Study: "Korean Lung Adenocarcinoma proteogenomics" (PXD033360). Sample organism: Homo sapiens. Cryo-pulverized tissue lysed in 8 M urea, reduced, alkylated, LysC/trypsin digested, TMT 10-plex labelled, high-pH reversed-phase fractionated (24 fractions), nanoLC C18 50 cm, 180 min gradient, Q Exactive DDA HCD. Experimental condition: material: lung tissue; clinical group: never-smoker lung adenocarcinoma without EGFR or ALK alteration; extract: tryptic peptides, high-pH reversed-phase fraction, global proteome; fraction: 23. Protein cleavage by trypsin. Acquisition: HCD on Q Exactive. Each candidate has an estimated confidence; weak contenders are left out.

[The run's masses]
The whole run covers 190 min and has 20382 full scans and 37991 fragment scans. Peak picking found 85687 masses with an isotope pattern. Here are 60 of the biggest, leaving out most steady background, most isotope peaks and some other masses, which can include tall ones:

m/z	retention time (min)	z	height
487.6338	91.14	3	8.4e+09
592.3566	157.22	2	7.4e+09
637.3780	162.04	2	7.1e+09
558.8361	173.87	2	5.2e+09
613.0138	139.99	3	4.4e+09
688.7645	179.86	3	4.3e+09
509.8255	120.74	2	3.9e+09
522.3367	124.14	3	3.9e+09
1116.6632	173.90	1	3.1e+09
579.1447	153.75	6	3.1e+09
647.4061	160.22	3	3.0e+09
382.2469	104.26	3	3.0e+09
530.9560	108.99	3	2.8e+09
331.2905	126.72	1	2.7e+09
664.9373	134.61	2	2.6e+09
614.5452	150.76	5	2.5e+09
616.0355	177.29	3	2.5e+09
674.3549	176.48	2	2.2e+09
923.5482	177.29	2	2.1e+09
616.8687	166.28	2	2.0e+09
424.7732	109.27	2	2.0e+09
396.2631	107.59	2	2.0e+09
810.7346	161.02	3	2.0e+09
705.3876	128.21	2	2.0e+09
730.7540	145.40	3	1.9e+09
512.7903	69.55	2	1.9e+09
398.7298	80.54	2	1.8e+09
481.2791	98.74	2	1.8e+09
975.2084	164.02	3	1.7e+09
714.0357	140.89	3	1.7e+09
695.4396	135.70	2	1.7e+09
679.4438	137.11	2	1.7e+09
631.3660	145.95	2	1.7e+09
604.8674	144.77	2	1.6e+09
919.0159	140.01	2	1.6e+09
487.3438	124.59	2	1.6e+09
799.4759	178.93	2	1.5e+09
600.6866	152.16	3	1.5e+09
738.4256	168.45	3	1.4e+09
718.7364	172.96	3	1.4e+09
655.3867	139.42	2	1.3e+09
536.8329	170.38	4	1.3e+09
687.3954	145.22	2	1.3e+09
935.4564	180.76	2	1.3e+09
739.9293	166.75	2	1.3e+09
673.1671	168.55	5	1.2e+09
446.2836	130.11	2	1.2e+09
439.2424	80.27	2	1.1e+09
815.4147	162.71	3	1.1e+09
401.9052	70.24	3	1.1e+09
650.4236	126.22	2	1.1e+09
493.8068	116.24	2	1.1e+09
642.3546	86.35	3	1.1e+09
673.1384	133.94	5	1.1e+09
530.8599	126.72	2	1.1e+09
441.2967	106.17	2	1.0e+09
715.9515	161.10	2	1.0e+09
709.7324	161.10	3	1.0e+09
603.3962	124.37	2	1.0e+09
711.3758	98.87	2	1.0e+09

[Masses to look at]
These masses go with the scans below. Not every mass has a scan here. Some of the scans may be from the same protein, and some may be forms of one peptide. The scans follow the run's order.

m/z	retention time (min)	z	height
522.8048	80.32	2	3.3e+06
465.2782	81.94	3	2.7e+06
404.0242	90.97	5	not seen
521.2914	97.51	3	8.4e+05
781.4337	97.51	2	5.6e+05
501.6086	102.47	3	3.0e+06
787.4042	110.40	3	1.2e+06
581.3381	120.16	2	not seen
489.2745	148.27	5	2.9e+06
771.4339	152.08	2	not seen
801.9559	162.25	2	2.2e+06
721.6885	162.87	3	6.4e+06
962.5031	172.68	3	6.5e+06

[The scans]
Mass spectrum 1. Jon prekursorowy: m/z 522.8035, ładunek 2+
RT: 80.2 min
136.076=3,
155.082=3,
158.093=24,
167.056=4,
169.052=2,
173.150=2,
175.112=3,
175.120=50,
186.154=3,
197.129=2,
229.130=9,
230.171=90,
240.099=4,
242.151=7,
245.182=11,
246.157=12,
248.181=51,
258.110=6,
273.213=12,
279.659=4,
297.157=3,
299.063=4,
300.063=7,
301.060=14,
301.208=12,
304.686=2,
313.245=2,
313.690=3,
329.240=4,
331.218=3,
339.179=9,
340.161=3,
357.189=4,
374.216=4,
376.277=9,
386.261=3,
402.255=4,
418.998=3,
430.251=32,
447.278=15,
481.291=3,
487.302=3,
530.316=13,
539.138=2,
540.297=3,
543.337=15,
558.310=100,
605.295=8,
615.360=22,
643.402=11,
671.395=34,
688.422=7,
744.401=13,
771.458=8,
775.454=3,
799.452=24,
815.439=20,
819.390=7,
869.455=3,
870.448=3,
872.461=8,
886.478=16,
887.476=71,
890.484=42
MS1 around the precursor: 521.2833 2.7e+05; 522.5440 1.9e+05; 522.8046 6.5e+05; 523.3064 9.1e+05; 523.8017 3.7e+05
Candidate sequences:
- (tmt)-AEQIQAR 0.99
Source protein: Deoxyribose-phosphate aldolase (DERA, Q9Y315)
Assigned peaks: 158.093 = y(1)-NH3, 175.120 = y(1), 229.130 = y(2)-NH3, 230.171 = whole tag, 240.099 = internal EQ-H2O, 242.151 = internal QI, 246.157 = y(2), 258.110 = internal EQ, 273.213 = a(1), 301.208 = b(1), 357.189 = y(3)-NH3, 374.216 = y(3), 402.255 = a(2), 430.251 = b(2), 487.302 = y(4), 530.316 = a(3), 540.297 = b(3)-H2O, 558.310 = b(3), 615.360 = y(5), 643.402 = a(4), 671.395 = b(4), 744.401 = y(6), 771.458 = a(5), 799.452 = b(5)

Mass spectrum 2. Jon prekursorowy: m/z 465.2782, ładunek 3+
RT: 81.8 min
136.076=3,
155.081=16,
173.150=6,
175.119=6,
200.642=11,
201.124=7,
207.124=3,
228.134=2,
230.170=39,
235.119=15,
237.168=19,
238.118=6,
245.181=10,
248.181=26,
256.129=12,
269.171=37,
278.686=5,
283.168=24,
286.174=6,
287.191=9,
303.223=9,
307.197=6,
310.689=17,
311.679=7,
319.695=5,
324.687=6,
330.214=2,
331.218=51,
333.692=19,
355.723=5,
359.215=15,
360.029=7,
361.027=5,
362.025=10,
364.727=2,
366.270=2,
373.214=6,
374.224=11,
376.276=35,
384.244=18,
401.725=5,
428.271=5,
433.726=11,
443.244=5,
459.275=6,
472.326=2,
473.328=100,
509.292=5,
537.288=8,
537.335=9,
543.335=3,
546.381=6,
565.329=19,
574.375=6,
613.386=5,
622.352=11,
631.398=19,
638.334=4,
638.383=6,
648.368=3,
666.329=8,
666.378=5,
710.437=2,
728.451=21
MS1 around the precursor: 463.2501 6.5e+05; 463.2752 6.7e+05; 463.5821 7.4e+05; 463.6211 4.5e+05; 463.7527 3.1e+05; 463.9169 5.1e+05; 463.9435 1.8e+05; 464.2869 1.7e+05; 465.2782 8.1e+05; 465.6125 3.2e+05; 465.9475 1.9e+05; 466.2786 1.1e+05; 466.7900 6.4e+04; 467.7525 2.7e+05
Candidate sequences:
- (tmt)-TPHTPGTPK(tmt) 0.99
Source protein: Microtubule-associated protein 2 (MAP2, P11137)
Assigned peaks: 155.081 = internal PG, 207.124 = internal PH-CO, 230.170 = whole tag, 235.119 = internal PH, 237.168 = y(2)++, 238.118 = internal TPG-H2O, 256.129 = internal TPG, 278.686 = y(3)-H2O++, 283.168 = b(3)++, 303.223 = a(1), 307.197 = y(4)-H2O++, 324.687 = b(4)-H2O++, 331.218 = b(1), 333.692 = b(4)++, 355.723 = y(5)-H2O++, 364.727 = y(5)++, 373.214 = b(5)-H2O++, 376.276 = y(1), 401.725 = b(6)-H2O++, 428.271 = b(2), 459.275 = precursor-H2O+++, 473.328 = y(2), 537.335 = a(3), 565.329 = b(3), 574.375 = y(3), 613.386 = y(4)-H2O, 631.398 = y(4), 638.383 = a(4), 648.368 = b(4)-H2O, 666.378 = b(4), 710.437 = y(5)-H2O, 728.451 = y(5)

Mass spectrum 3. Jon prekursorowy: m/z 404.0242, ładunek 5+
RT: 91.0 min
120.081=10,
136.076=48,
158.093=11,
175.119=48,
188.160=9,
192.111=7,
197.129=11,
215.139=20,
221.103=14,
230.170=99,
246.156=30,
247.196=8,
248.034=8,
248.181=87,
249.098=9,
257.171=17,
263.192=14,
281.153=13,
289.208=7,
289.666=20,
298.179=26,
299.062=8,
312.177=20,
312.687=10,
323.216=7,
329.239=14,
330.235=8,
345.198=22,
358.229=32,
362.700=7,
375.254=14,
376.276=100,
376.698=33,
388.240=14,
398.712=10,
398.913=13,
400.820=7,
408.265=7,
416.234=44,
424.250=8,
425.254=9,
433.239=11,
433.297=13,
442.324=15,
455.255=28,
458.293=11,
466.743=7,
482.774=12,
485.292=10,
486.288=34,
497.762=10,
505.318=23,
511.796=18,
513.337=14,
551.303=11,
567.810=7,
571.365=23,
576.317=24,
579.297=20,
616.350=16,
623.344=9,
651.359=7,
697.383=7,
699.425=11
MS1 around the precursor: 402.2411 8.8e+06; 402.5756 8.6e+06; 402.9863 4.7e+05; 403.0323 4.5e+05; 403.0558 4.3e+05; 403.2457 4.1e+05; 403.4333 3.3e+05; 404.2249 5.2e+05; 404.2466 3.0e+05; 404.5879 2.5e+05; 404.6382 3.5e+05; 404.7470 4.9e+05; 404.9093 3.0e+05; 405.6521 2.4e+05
Candidate sequences:
- (tmt)-QQHELELLREQHAR 0.99
Source protein: Pericentrin (PCNT, O95613)
Assigned peaks: 158.093 = y(1)-NH3, 175.119 = y(1), 192.111 = y(3)++, 230.170 = whole tag, 246.156 = y(2), 312.177 = b(3)++, 330.235 = a(1), 358.229 = b(1), 376.698 = b(4)++, 398.712 = y(6)++, 433.239 = b(5)++, 455.255 = y(7)++, 458.293 = a(2), 486.288 = b(2), 497.762 = b(6)++, 511.796 = y(8)++, 567.810 = y(9)-NH3++, 576.317 = y(9)++, 623.344 = b(3), 697.383 = y(11)++

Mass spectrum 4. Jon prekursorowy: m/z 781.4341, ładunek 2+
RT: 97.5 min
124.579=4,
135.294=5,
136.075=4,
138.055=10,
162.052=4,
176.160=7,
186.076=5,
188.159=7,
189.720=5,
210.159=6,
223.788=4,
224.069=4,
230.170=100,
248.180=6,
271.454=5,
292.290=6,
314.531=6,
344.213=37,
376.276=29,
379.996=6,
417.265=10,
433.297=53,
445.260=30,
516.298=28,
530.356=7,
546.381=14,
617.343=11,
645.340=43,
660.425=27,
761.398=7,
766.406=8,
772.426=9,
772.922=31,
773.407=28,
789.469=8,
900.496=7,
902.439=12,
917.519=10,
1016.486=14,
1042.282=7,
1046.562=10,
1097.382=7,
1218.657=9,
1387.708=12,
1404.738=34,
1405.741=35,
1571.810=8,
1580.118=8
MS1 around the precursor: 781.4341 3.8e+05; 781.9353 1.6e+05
Candidate sequences:
- (tmt)-NTAEQENLGK(tmt) 0.99
Source protein: Intraflagellar transport protein 81 homolog (IFT81, Q8WYA0)
Assigned peaks: 230.170 = whole tag, 344.213 = b(1), 376.276 = y(1), 417.265 = a(2), 433.297 = y(2), 445.260 = b(2), 516.298 = b(3), 546.381 = y(3), 617.343 = a(4), 645.340 = b(4), 660.425 = y(4), 772.426 = precursor-H2O++, 772.922 = precursor-NH3++, 773.407 = b(5), 789.469 = y(5), 900.496 = y(6)-NH3, 902.439 = b(6), 917.519 = y(6), 1016.486 = b(7), 1046.562 = y(7), 1218.657 = y(9)

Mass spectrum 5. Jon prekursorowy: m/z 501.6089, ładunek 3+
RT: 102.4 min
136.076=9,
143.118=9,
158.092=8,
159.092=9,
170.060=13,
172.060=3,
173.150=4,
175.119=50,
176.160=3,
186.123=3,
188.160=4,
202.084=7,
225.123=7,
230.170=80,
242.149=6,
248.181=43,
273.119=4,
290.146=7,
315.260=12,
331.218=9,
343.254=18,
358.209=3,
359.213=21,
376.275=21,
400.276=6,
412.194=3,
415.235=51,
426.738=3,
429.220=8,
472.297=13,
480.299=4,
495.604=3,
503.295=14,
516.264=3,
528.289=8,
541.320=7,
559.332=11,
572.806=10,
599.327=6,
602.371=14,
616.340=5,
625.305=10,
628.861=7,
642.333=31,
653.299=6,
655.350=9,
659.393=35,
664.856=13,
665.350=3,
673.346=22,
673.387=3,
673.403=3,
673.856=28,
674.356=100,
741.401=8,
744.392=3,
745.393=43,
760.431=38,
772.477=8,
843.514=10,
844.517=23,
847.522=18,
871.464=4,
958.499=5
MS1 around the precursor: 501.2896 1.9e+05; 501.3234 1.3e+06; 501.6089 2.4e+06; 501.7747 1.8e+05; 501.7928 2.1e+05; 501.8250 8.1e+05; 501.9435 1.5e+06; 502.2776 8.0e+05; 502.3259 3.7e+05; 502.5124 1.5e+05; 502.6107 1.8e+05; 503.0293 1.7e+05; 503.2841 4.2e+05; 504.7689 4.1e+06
Candidate sequences:
- (tmt)-ELSDAVNVRDR 0.99
Source protein: Tax1-binding protein 1 (TAX1BP1, Q86VP1)
Assigned peaks: 158.092 = y(1)-NH3, 175.119 = y(1), 230.170 = whole tag, 273.119 = y(2)-NH3, 290.146 = y(2), 331.218 = a(1), 359.213 = b(1), 415.235 = y(7)++, 429.220 = y(3)-NH3, 472.297 = b(2), 495.604 = precursor-H2O+++, 516.264 = y(9)++, 528.289 = y(4)-NH3, 541.320 = b(3)-H2O, 559.332 = b(3), 572.806 = y(10)++, 642.333 = y(5)-NH3, 664.856 = b(10)++, 674.356 = b(4), 741.401 = y(6)-NH3, 745.393 = b(5), 958.499 = b(7)

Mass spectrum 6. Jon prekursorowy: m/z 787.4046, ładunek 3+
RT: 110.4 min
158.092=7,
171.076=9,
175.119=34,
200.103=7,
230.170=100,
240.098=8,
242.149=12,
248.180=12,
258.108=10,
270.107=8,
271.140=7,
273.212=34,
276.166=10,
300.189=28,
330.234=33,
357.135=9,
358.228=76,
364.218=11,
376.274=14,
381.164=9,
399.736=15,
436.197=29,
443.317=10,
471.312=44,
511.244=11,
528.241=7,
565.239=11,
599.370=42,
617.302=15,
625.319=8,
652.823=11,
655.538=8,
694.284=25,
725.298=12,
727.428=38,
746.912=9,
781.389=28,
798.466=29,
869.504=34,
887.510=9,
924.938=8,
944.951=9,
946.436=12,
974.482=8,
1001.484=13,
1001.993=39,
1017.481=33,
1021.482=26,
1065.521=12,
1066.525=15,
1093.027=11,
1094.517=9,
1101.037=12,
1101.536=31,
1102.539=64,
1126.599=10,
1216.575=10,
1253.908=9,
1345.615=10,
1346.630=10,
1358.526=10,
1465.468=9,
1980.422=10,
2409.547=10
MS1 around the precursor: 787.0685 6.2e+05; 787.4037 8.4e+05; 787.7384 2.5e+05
Candidate sequences:
- (tmt)-QLQQAAQEQAALREEC(cam)TR via the M+1 peak 0.99
Source protein: Pericentrin (PCNT, O95613)
Assigned peaks: 158.092 = y(1)-NH3, 175.119 = y(1), 200.103 = internal QA, 230.170 = whole tag, 240.098 = internal QE-H2O, 242.149 = internal LQ, 258.108 = internal QE, 271.140 = internal QAA, 276.166 = y(2), 330.234 = a(1), 358.228 = b(1), 436.197 = y(3), 443.317 = a(2), 471.312 = b(2), 565.239 = y(4), 599.370 = b(3), 617.302 = y(10)++, 694.284 = y(5), 727.428 = b(4), 781.389 = precursor-NH3+++, 798.466 = b(5), 869.504 = b(6), 944.951 = y(16)++, 946.436 = y(7)-NH3, 1001.484 = y(17)++, 1001.993 = y(17)++ M+1, 1017.481 = y(8)-NH3, 1126.599 = b(8), 1216.575 = y(10)-NH3, 1345.615 = y(11)-NH3, 1346.630 = y(11)-NH3 M+1

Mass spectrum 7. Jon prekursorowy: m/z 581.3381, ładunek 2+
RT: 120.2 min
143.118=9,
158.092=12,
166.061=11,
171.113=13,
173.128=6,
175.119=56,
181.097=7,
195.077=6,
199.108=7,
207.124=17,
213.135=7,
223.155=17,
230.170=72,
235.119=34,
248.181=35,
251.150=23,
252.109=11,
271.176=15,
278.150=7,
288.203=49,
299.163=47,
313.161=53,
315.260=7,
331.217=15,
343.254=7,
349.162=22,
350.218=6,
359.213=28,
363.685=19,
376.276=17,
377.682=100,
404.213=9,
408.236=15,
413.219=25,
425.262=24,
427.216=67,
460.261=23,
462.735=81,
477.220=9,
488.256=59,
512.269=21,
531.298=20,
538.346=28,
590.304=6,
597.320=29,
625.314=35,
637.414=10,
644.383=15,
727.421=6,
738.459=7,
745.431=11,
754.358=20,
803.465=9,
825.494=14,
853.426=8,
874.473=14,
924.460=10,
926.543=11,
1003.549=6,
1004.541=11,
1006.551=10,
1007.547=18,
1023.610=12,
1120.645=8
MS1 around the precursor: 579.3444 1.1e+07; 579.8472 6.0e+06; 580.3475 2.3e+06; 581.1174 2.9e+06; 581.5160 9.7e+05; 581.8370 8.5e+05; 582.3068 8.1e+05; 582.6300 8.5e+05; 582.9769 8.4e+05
Candidate sequences:
- (tmt)-ETALTELR 0.99
Source protein: Pericentrin (PCNT, O95613)
Assigned peaks: 158.092 = y(1)-NH3, 175.119 = y(1), 230.170 = whole tag, 271.176 = y(2)-NH3, 288.203 = y(2), 331.217 = a(1), 359.213 = b(1), 460.261 = b(2), 531.298 = b(3), 644.383 = b(4), 727.421 = b(5)-H2O, 745.431 = b(5), 803.465 = y(7), 874.473 = b(6)

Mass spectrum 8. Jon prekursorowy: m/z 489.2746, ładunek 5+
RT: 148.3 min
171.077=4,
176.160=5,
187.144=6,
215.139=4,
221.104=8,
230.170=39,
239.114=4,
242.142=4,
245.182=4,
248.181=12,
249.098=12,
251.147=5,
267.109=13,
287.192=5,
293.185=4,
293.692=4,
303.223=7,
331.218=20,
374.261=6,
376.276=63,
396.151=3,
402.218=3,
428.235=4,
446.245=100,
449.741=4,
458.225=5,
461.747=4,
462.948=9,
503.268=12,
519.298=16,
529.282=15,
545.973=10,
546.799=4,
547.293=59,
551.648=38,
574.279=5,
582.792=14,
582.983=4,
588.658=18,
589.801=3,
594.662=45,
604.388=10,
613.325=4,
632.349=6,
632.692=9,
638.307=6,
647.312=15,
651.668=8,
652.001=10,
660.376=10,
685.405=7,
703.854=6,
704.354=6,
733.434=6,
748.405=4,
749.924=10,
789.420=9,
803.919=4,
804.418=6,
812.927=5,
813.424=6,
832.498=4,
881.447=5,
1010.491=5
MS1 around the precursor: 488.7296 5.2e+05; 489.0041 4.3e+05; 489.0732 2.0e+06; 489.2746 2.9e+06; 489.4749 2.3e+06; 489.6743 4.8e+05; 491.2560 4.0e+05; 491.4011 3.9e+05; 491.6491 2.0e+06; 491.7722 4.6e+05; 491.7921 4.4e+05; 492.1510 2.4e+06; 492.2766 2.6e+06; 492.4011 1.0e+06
Candidate sequences:
- (tmt)-TDTLEHELRREVEDLK(tmt) via the M+1 peak 0.99
Source protein: Tax1-binding protein 1 (TAX1BP1, Q86VP1)
Assigned peaks: 187.144 = internal TL-CO, 215.139 = internal TL, 230.170 = whole tag, 239.114 = internal EH-CO, 245.182 = y(2)++, 249.098 = internal EH-H2O, 267.109 = internal EH, 293.692 = y(3)-H2O++, 303.223 = a(1), 331.218 = b(1), 376.276 = y(1), 396.151 = internal EHE, 428.235 = b(2)-H2O, 446.245 = b(2), 462.948 = y(9)+++, 519.298 = a(3), 529.282 = b(3)-H2O, 547.293 = b(3), 551.648 = y(11)+++, 594.662 = y(12)+++, 604.388 = y(3), 613.325 = b(13)+++, 651.668 = b(14)+++, 652.001 = b(14)+++ M+1, 660.376 = b(4), 685.405 = y(9)-NH3++, 733.434 = y(4), 749.924 = y(10)-NH3++, 789.420 = b(5), 832.498 = y(5)

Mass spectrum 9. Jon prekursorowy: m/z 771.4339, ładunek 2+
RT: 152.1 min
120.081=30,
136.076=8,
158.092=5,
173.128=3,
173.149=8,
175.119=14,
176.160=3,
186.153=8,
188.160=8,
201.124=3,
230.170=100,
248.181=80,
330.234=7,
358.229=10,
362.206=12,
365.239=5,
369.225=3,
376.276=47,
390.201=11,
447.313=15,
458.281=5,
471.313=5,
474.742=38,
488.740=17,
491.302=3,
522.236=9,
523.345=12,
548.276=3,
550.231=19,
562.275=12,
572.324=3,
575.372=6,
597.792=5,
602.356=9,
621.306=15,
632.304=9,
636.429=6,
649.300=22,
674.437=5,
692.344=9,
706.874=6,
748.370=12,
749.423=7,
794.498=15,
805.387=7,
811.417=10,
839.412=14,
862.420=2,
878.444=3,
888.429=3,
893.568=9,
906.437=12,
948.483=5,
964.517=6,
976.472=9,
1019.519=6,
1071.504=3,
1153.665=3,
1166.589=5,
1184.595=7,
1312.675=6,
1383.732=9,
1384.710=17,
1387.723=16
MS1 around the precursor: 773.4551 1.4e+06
Candidate sequences:
- (tmt)-C(cam)C(cam)VVGTLFK(tmt) 0.99
Source protein: DNA polymerase delta subunit 2 (POLD2, P49005)
Assigned peaks: 120.081 = immonium F, 230.170 = whole tag, 362.206 = a(1), 376.276 = y(1), 390.201 = b(1), 522.236 = a(2), 523.345 = y(2), 550.231 = b(2), 621.306 = a(3), 636.429 = y(3), 649.300 = b(3), 748.370 = b(4), 794.498 = y(5), 805.387 = b(5), 878.444 = a(6), 888.429 = b(6)-H2O, 893.568 = y(6), 906.437 = b(6), 1019.519 = b(7), 1166.589 = b(8)

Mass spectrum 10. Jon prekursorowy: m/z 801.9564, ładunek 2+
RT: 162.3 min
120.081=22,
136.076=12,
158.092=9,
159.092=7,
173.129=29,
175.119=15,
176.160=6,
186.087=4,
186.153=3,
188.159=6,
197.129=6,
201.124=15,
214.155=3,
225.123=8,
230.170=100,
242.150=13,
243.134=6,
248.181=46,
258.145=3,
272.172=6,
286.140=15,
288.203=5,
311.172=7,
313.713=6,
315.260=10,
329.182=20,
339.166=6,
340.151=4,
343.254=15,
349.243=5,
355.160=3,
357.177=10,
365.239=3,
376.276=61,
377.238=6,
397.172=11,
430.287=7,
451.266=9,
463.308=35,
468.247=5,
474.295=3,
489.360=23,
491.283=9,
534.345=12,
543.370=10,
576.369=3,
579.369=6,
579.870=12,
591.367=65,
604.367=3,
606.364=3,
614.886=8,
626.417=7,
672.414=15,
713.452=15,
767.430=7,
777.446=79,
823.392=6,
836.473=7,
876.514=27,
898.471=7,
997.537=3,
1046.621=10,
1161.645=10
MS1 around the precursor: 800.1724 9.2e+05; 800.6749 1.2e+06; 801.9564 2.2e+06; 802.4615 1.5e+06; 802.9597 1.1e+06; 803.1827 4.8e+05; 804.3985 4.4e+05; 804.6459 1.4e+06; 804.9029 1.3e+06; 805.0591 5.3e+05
Candidate sequences:
- (tmt)-FNLYMVTEK(tmt) 0.90
Source protein: Intraflagellar transport protein 81 homolog (IFT81, Q8WYA0)
Assigned peaks: 120.081 = immonium F, 136.076 = immonium Y, 230.170 = whole tag, 349.243 = a(1), 376.276 = y(1), 377.238 = b(1), 491.283 = b(2), 576.369 = a(3), 604.367 = b(3), 606.364 = y(3), 767.430 = b(4), 836.473 = y(5), 898.471 = b(5), 997.537 = b(6)

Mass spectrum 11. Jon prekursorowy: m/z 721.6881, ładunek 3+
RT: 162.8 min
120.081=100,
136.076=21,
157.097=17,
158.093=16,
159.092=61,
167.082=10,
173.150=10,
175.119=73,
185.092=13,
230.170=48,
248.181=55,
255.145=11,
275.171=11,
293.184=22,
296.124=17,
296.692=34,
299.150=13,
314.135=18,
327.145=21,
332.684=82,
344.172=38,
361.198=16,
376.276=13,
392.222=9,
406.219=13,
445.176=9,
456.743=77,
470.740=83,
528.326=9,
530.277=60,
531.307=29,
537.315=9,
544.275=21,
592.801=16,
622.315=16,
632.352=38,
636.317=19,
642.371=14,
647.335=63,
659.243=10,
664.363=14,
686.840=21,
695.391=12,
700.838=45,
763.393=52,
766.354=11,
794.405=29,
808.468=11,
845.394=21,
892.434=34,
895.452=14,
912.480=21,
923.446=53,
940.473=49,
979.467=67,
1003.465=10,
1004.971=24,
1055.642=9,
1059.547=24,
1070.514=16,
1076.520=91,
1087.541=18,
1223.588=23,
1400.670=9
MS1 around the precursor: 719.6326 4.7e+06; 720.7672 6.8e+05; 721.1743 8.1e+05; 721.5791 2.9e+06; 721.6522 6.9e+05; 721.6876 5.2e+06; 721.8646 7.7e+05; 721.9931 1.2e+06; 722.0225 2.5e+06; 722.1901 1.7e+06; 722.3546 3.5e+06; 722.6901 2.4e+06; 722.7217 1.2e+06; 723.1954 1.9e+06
Candidate sequences:
- (tmt)-YRDFEFPSEMTGIWR 0.99
Source protein: Chloride intracellular channel protein 6 (CLIC6, Q96NY7)
Assigned peaks: 120.081 = immonium F, 136.076 = immonium Y, 157.097 = internal PS-CO, 158.093 = y(1)-NH3, 159.092 = immonium W, 167.082 = internal PS-H2O, 175.119 = y(1), 185.092 = internal PS, 230.170 = whole tag, 275.171 = b(2)++, 296.124 = internal PSE-H2O, 314.135 = internal PSE, 332.684 = b(3)++, 344.172 = y(2)-NH3, 361.198 = y(2), 406.219 = b(4)++, 445.176 = internal PSEM, 470.740 = b(5)++, 531.307 = y(4), 544.275 = b(6)++, 592.801 = b(7)++, 632.352 = y(5), 636.317 = b(8)++, 647.335 = b(3)-NH3, 664.363 = b(3), 700.838 = b(9)++, 763.393 = y(6), 766.354 = b(10)++, 794.405 = b(4)-NH3, 845.394 = b(12)++, 892.434 = y(7), 912.480 = a(5), 923.446 = b(5)-NH3, 940.473 = b(5), 979.467 = y(8), 1059.547 = a(6), 1070.514 = b(6)-NH3, 1076.520 = y(9), 1087.541 = b(6), 1223.588 = y(10), 1400.670 = b(9)

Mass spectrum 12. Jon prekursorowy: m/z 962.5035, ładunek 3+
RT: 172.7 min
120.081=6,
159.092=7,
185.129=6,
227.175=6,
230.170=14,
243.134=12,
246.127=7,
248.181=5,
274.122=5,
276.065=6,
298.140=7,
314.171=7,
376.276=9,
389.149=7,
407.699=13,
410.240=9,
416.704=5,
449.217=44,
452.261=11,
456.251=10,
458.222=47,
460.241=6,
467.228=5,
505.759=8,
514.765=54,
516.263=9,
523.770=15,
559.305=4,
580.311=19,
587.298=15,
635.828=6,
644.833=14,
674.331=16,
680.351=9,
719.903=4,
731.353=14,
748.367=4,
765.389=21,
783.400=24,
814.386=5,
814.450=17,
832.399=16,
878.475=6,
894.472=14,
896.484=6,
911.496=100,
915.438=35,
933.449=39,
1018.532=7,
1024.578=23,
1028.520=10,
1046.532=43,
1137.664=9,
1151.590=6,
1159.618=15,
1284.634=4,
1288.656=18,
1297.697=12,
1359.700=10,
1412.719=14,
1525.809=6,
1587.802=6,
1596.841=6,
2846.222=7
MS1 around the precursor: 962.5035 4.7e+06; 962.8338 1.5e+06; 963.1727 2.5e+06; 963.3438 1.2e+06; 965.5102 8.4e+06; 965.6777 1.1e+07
Candidate sequences:
- (tmt)-AM(ox)TEPSALIEK(tmt)SSIQELFEMR via the M+1 peak 0.25
- (tmt)-AM(ox)TEPSALIEK(tmt)SSIQ(deam)ELFEMR 0.25
- (tmt)-AMTEP(ox)SALIEK(tmt)SSIQELFEMR via the M+1 peak 0.05
Source protein: Microtubule-associated protein 2 (MAP2, P11137), if the peptide is right
Assigned peaks (first sequence): 120.081 = immonium F, 230.170 = whole tag, 458.222 = internal SIQE, 814.450 = b(11)-H2O++, 915.438 = b(7)-H2O, 933.449 = b(7), 1018.532 = a(8), 1028.520 = b(8)-H2O, 1046.532 = b(8), 1159.618 = b(9), 1288.656 = b(10), 1596.841 = y(11)

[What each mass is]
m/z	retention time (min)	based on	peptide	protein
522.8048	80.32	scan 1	(tmt)-AEQIQAR	DERA
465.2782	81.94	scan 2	(tmt)-TPHTPGTPK(tmt)	MAP2
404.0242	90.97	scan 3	(tmt)-QQHELELLREQHAR	PCNT
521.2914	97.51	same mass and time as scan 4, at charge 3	(tmt)-NTAEQENLGK(tmt)	IFT81
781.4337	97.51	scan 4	(tmt)-NTAEQENLGK(tmt)	IFT81
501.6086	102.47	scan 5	(tmt)-ELSDAVNVRDR	TAX1BP1
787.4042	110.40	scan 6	(tmt)-QLQQAAQEQAALREEC(cam)TR via the M+1 peak	PCNT
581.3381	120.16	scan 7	(tmt)-ETALTELR	PCNT
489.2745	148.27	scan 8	(tmt)-TDTLEHELRREVEDLK(tmt) via the M+1 peak	TAX1BP1
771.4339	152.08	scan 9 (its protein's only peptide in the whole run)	(tmt)-C(cam)C(cam)VVGTLFK(tmt)	POLD2 (rests on one peptide)
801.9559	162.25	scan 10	(tmt)-FNLYMVTEK(tmt)	IFT81
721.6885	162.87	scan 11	(tmt)-YRDFEFPSEMTGIWR	CLIC6
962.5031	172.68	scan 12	(tmt)-AM(ox)TEPSALIEK(tmt)SSIQELFEMR via the M+1 peak (only a guess)	MAP2, if the peptide is right

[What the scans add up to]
- Scans 3, 6 and 7: 3 peptides of Pericentrin (PCNT, O95613). These scans cover residues 274-281, 299-312 and 1371-1388 of its 3336 residues.
- Scans 4 and 10: 2 peptides of Intraflagellar transport protein 81 homolog (IFT81, Q8WYA0). These scans cover residues 272-280 and 607-616 of its 676 residues.
- Scans 5 and 8: 2 peptides of Tax1-binding protein 1 (TAX1BP1, Q86VP1). These scans cover residues 376-386 and 424-439 of its 789 residues.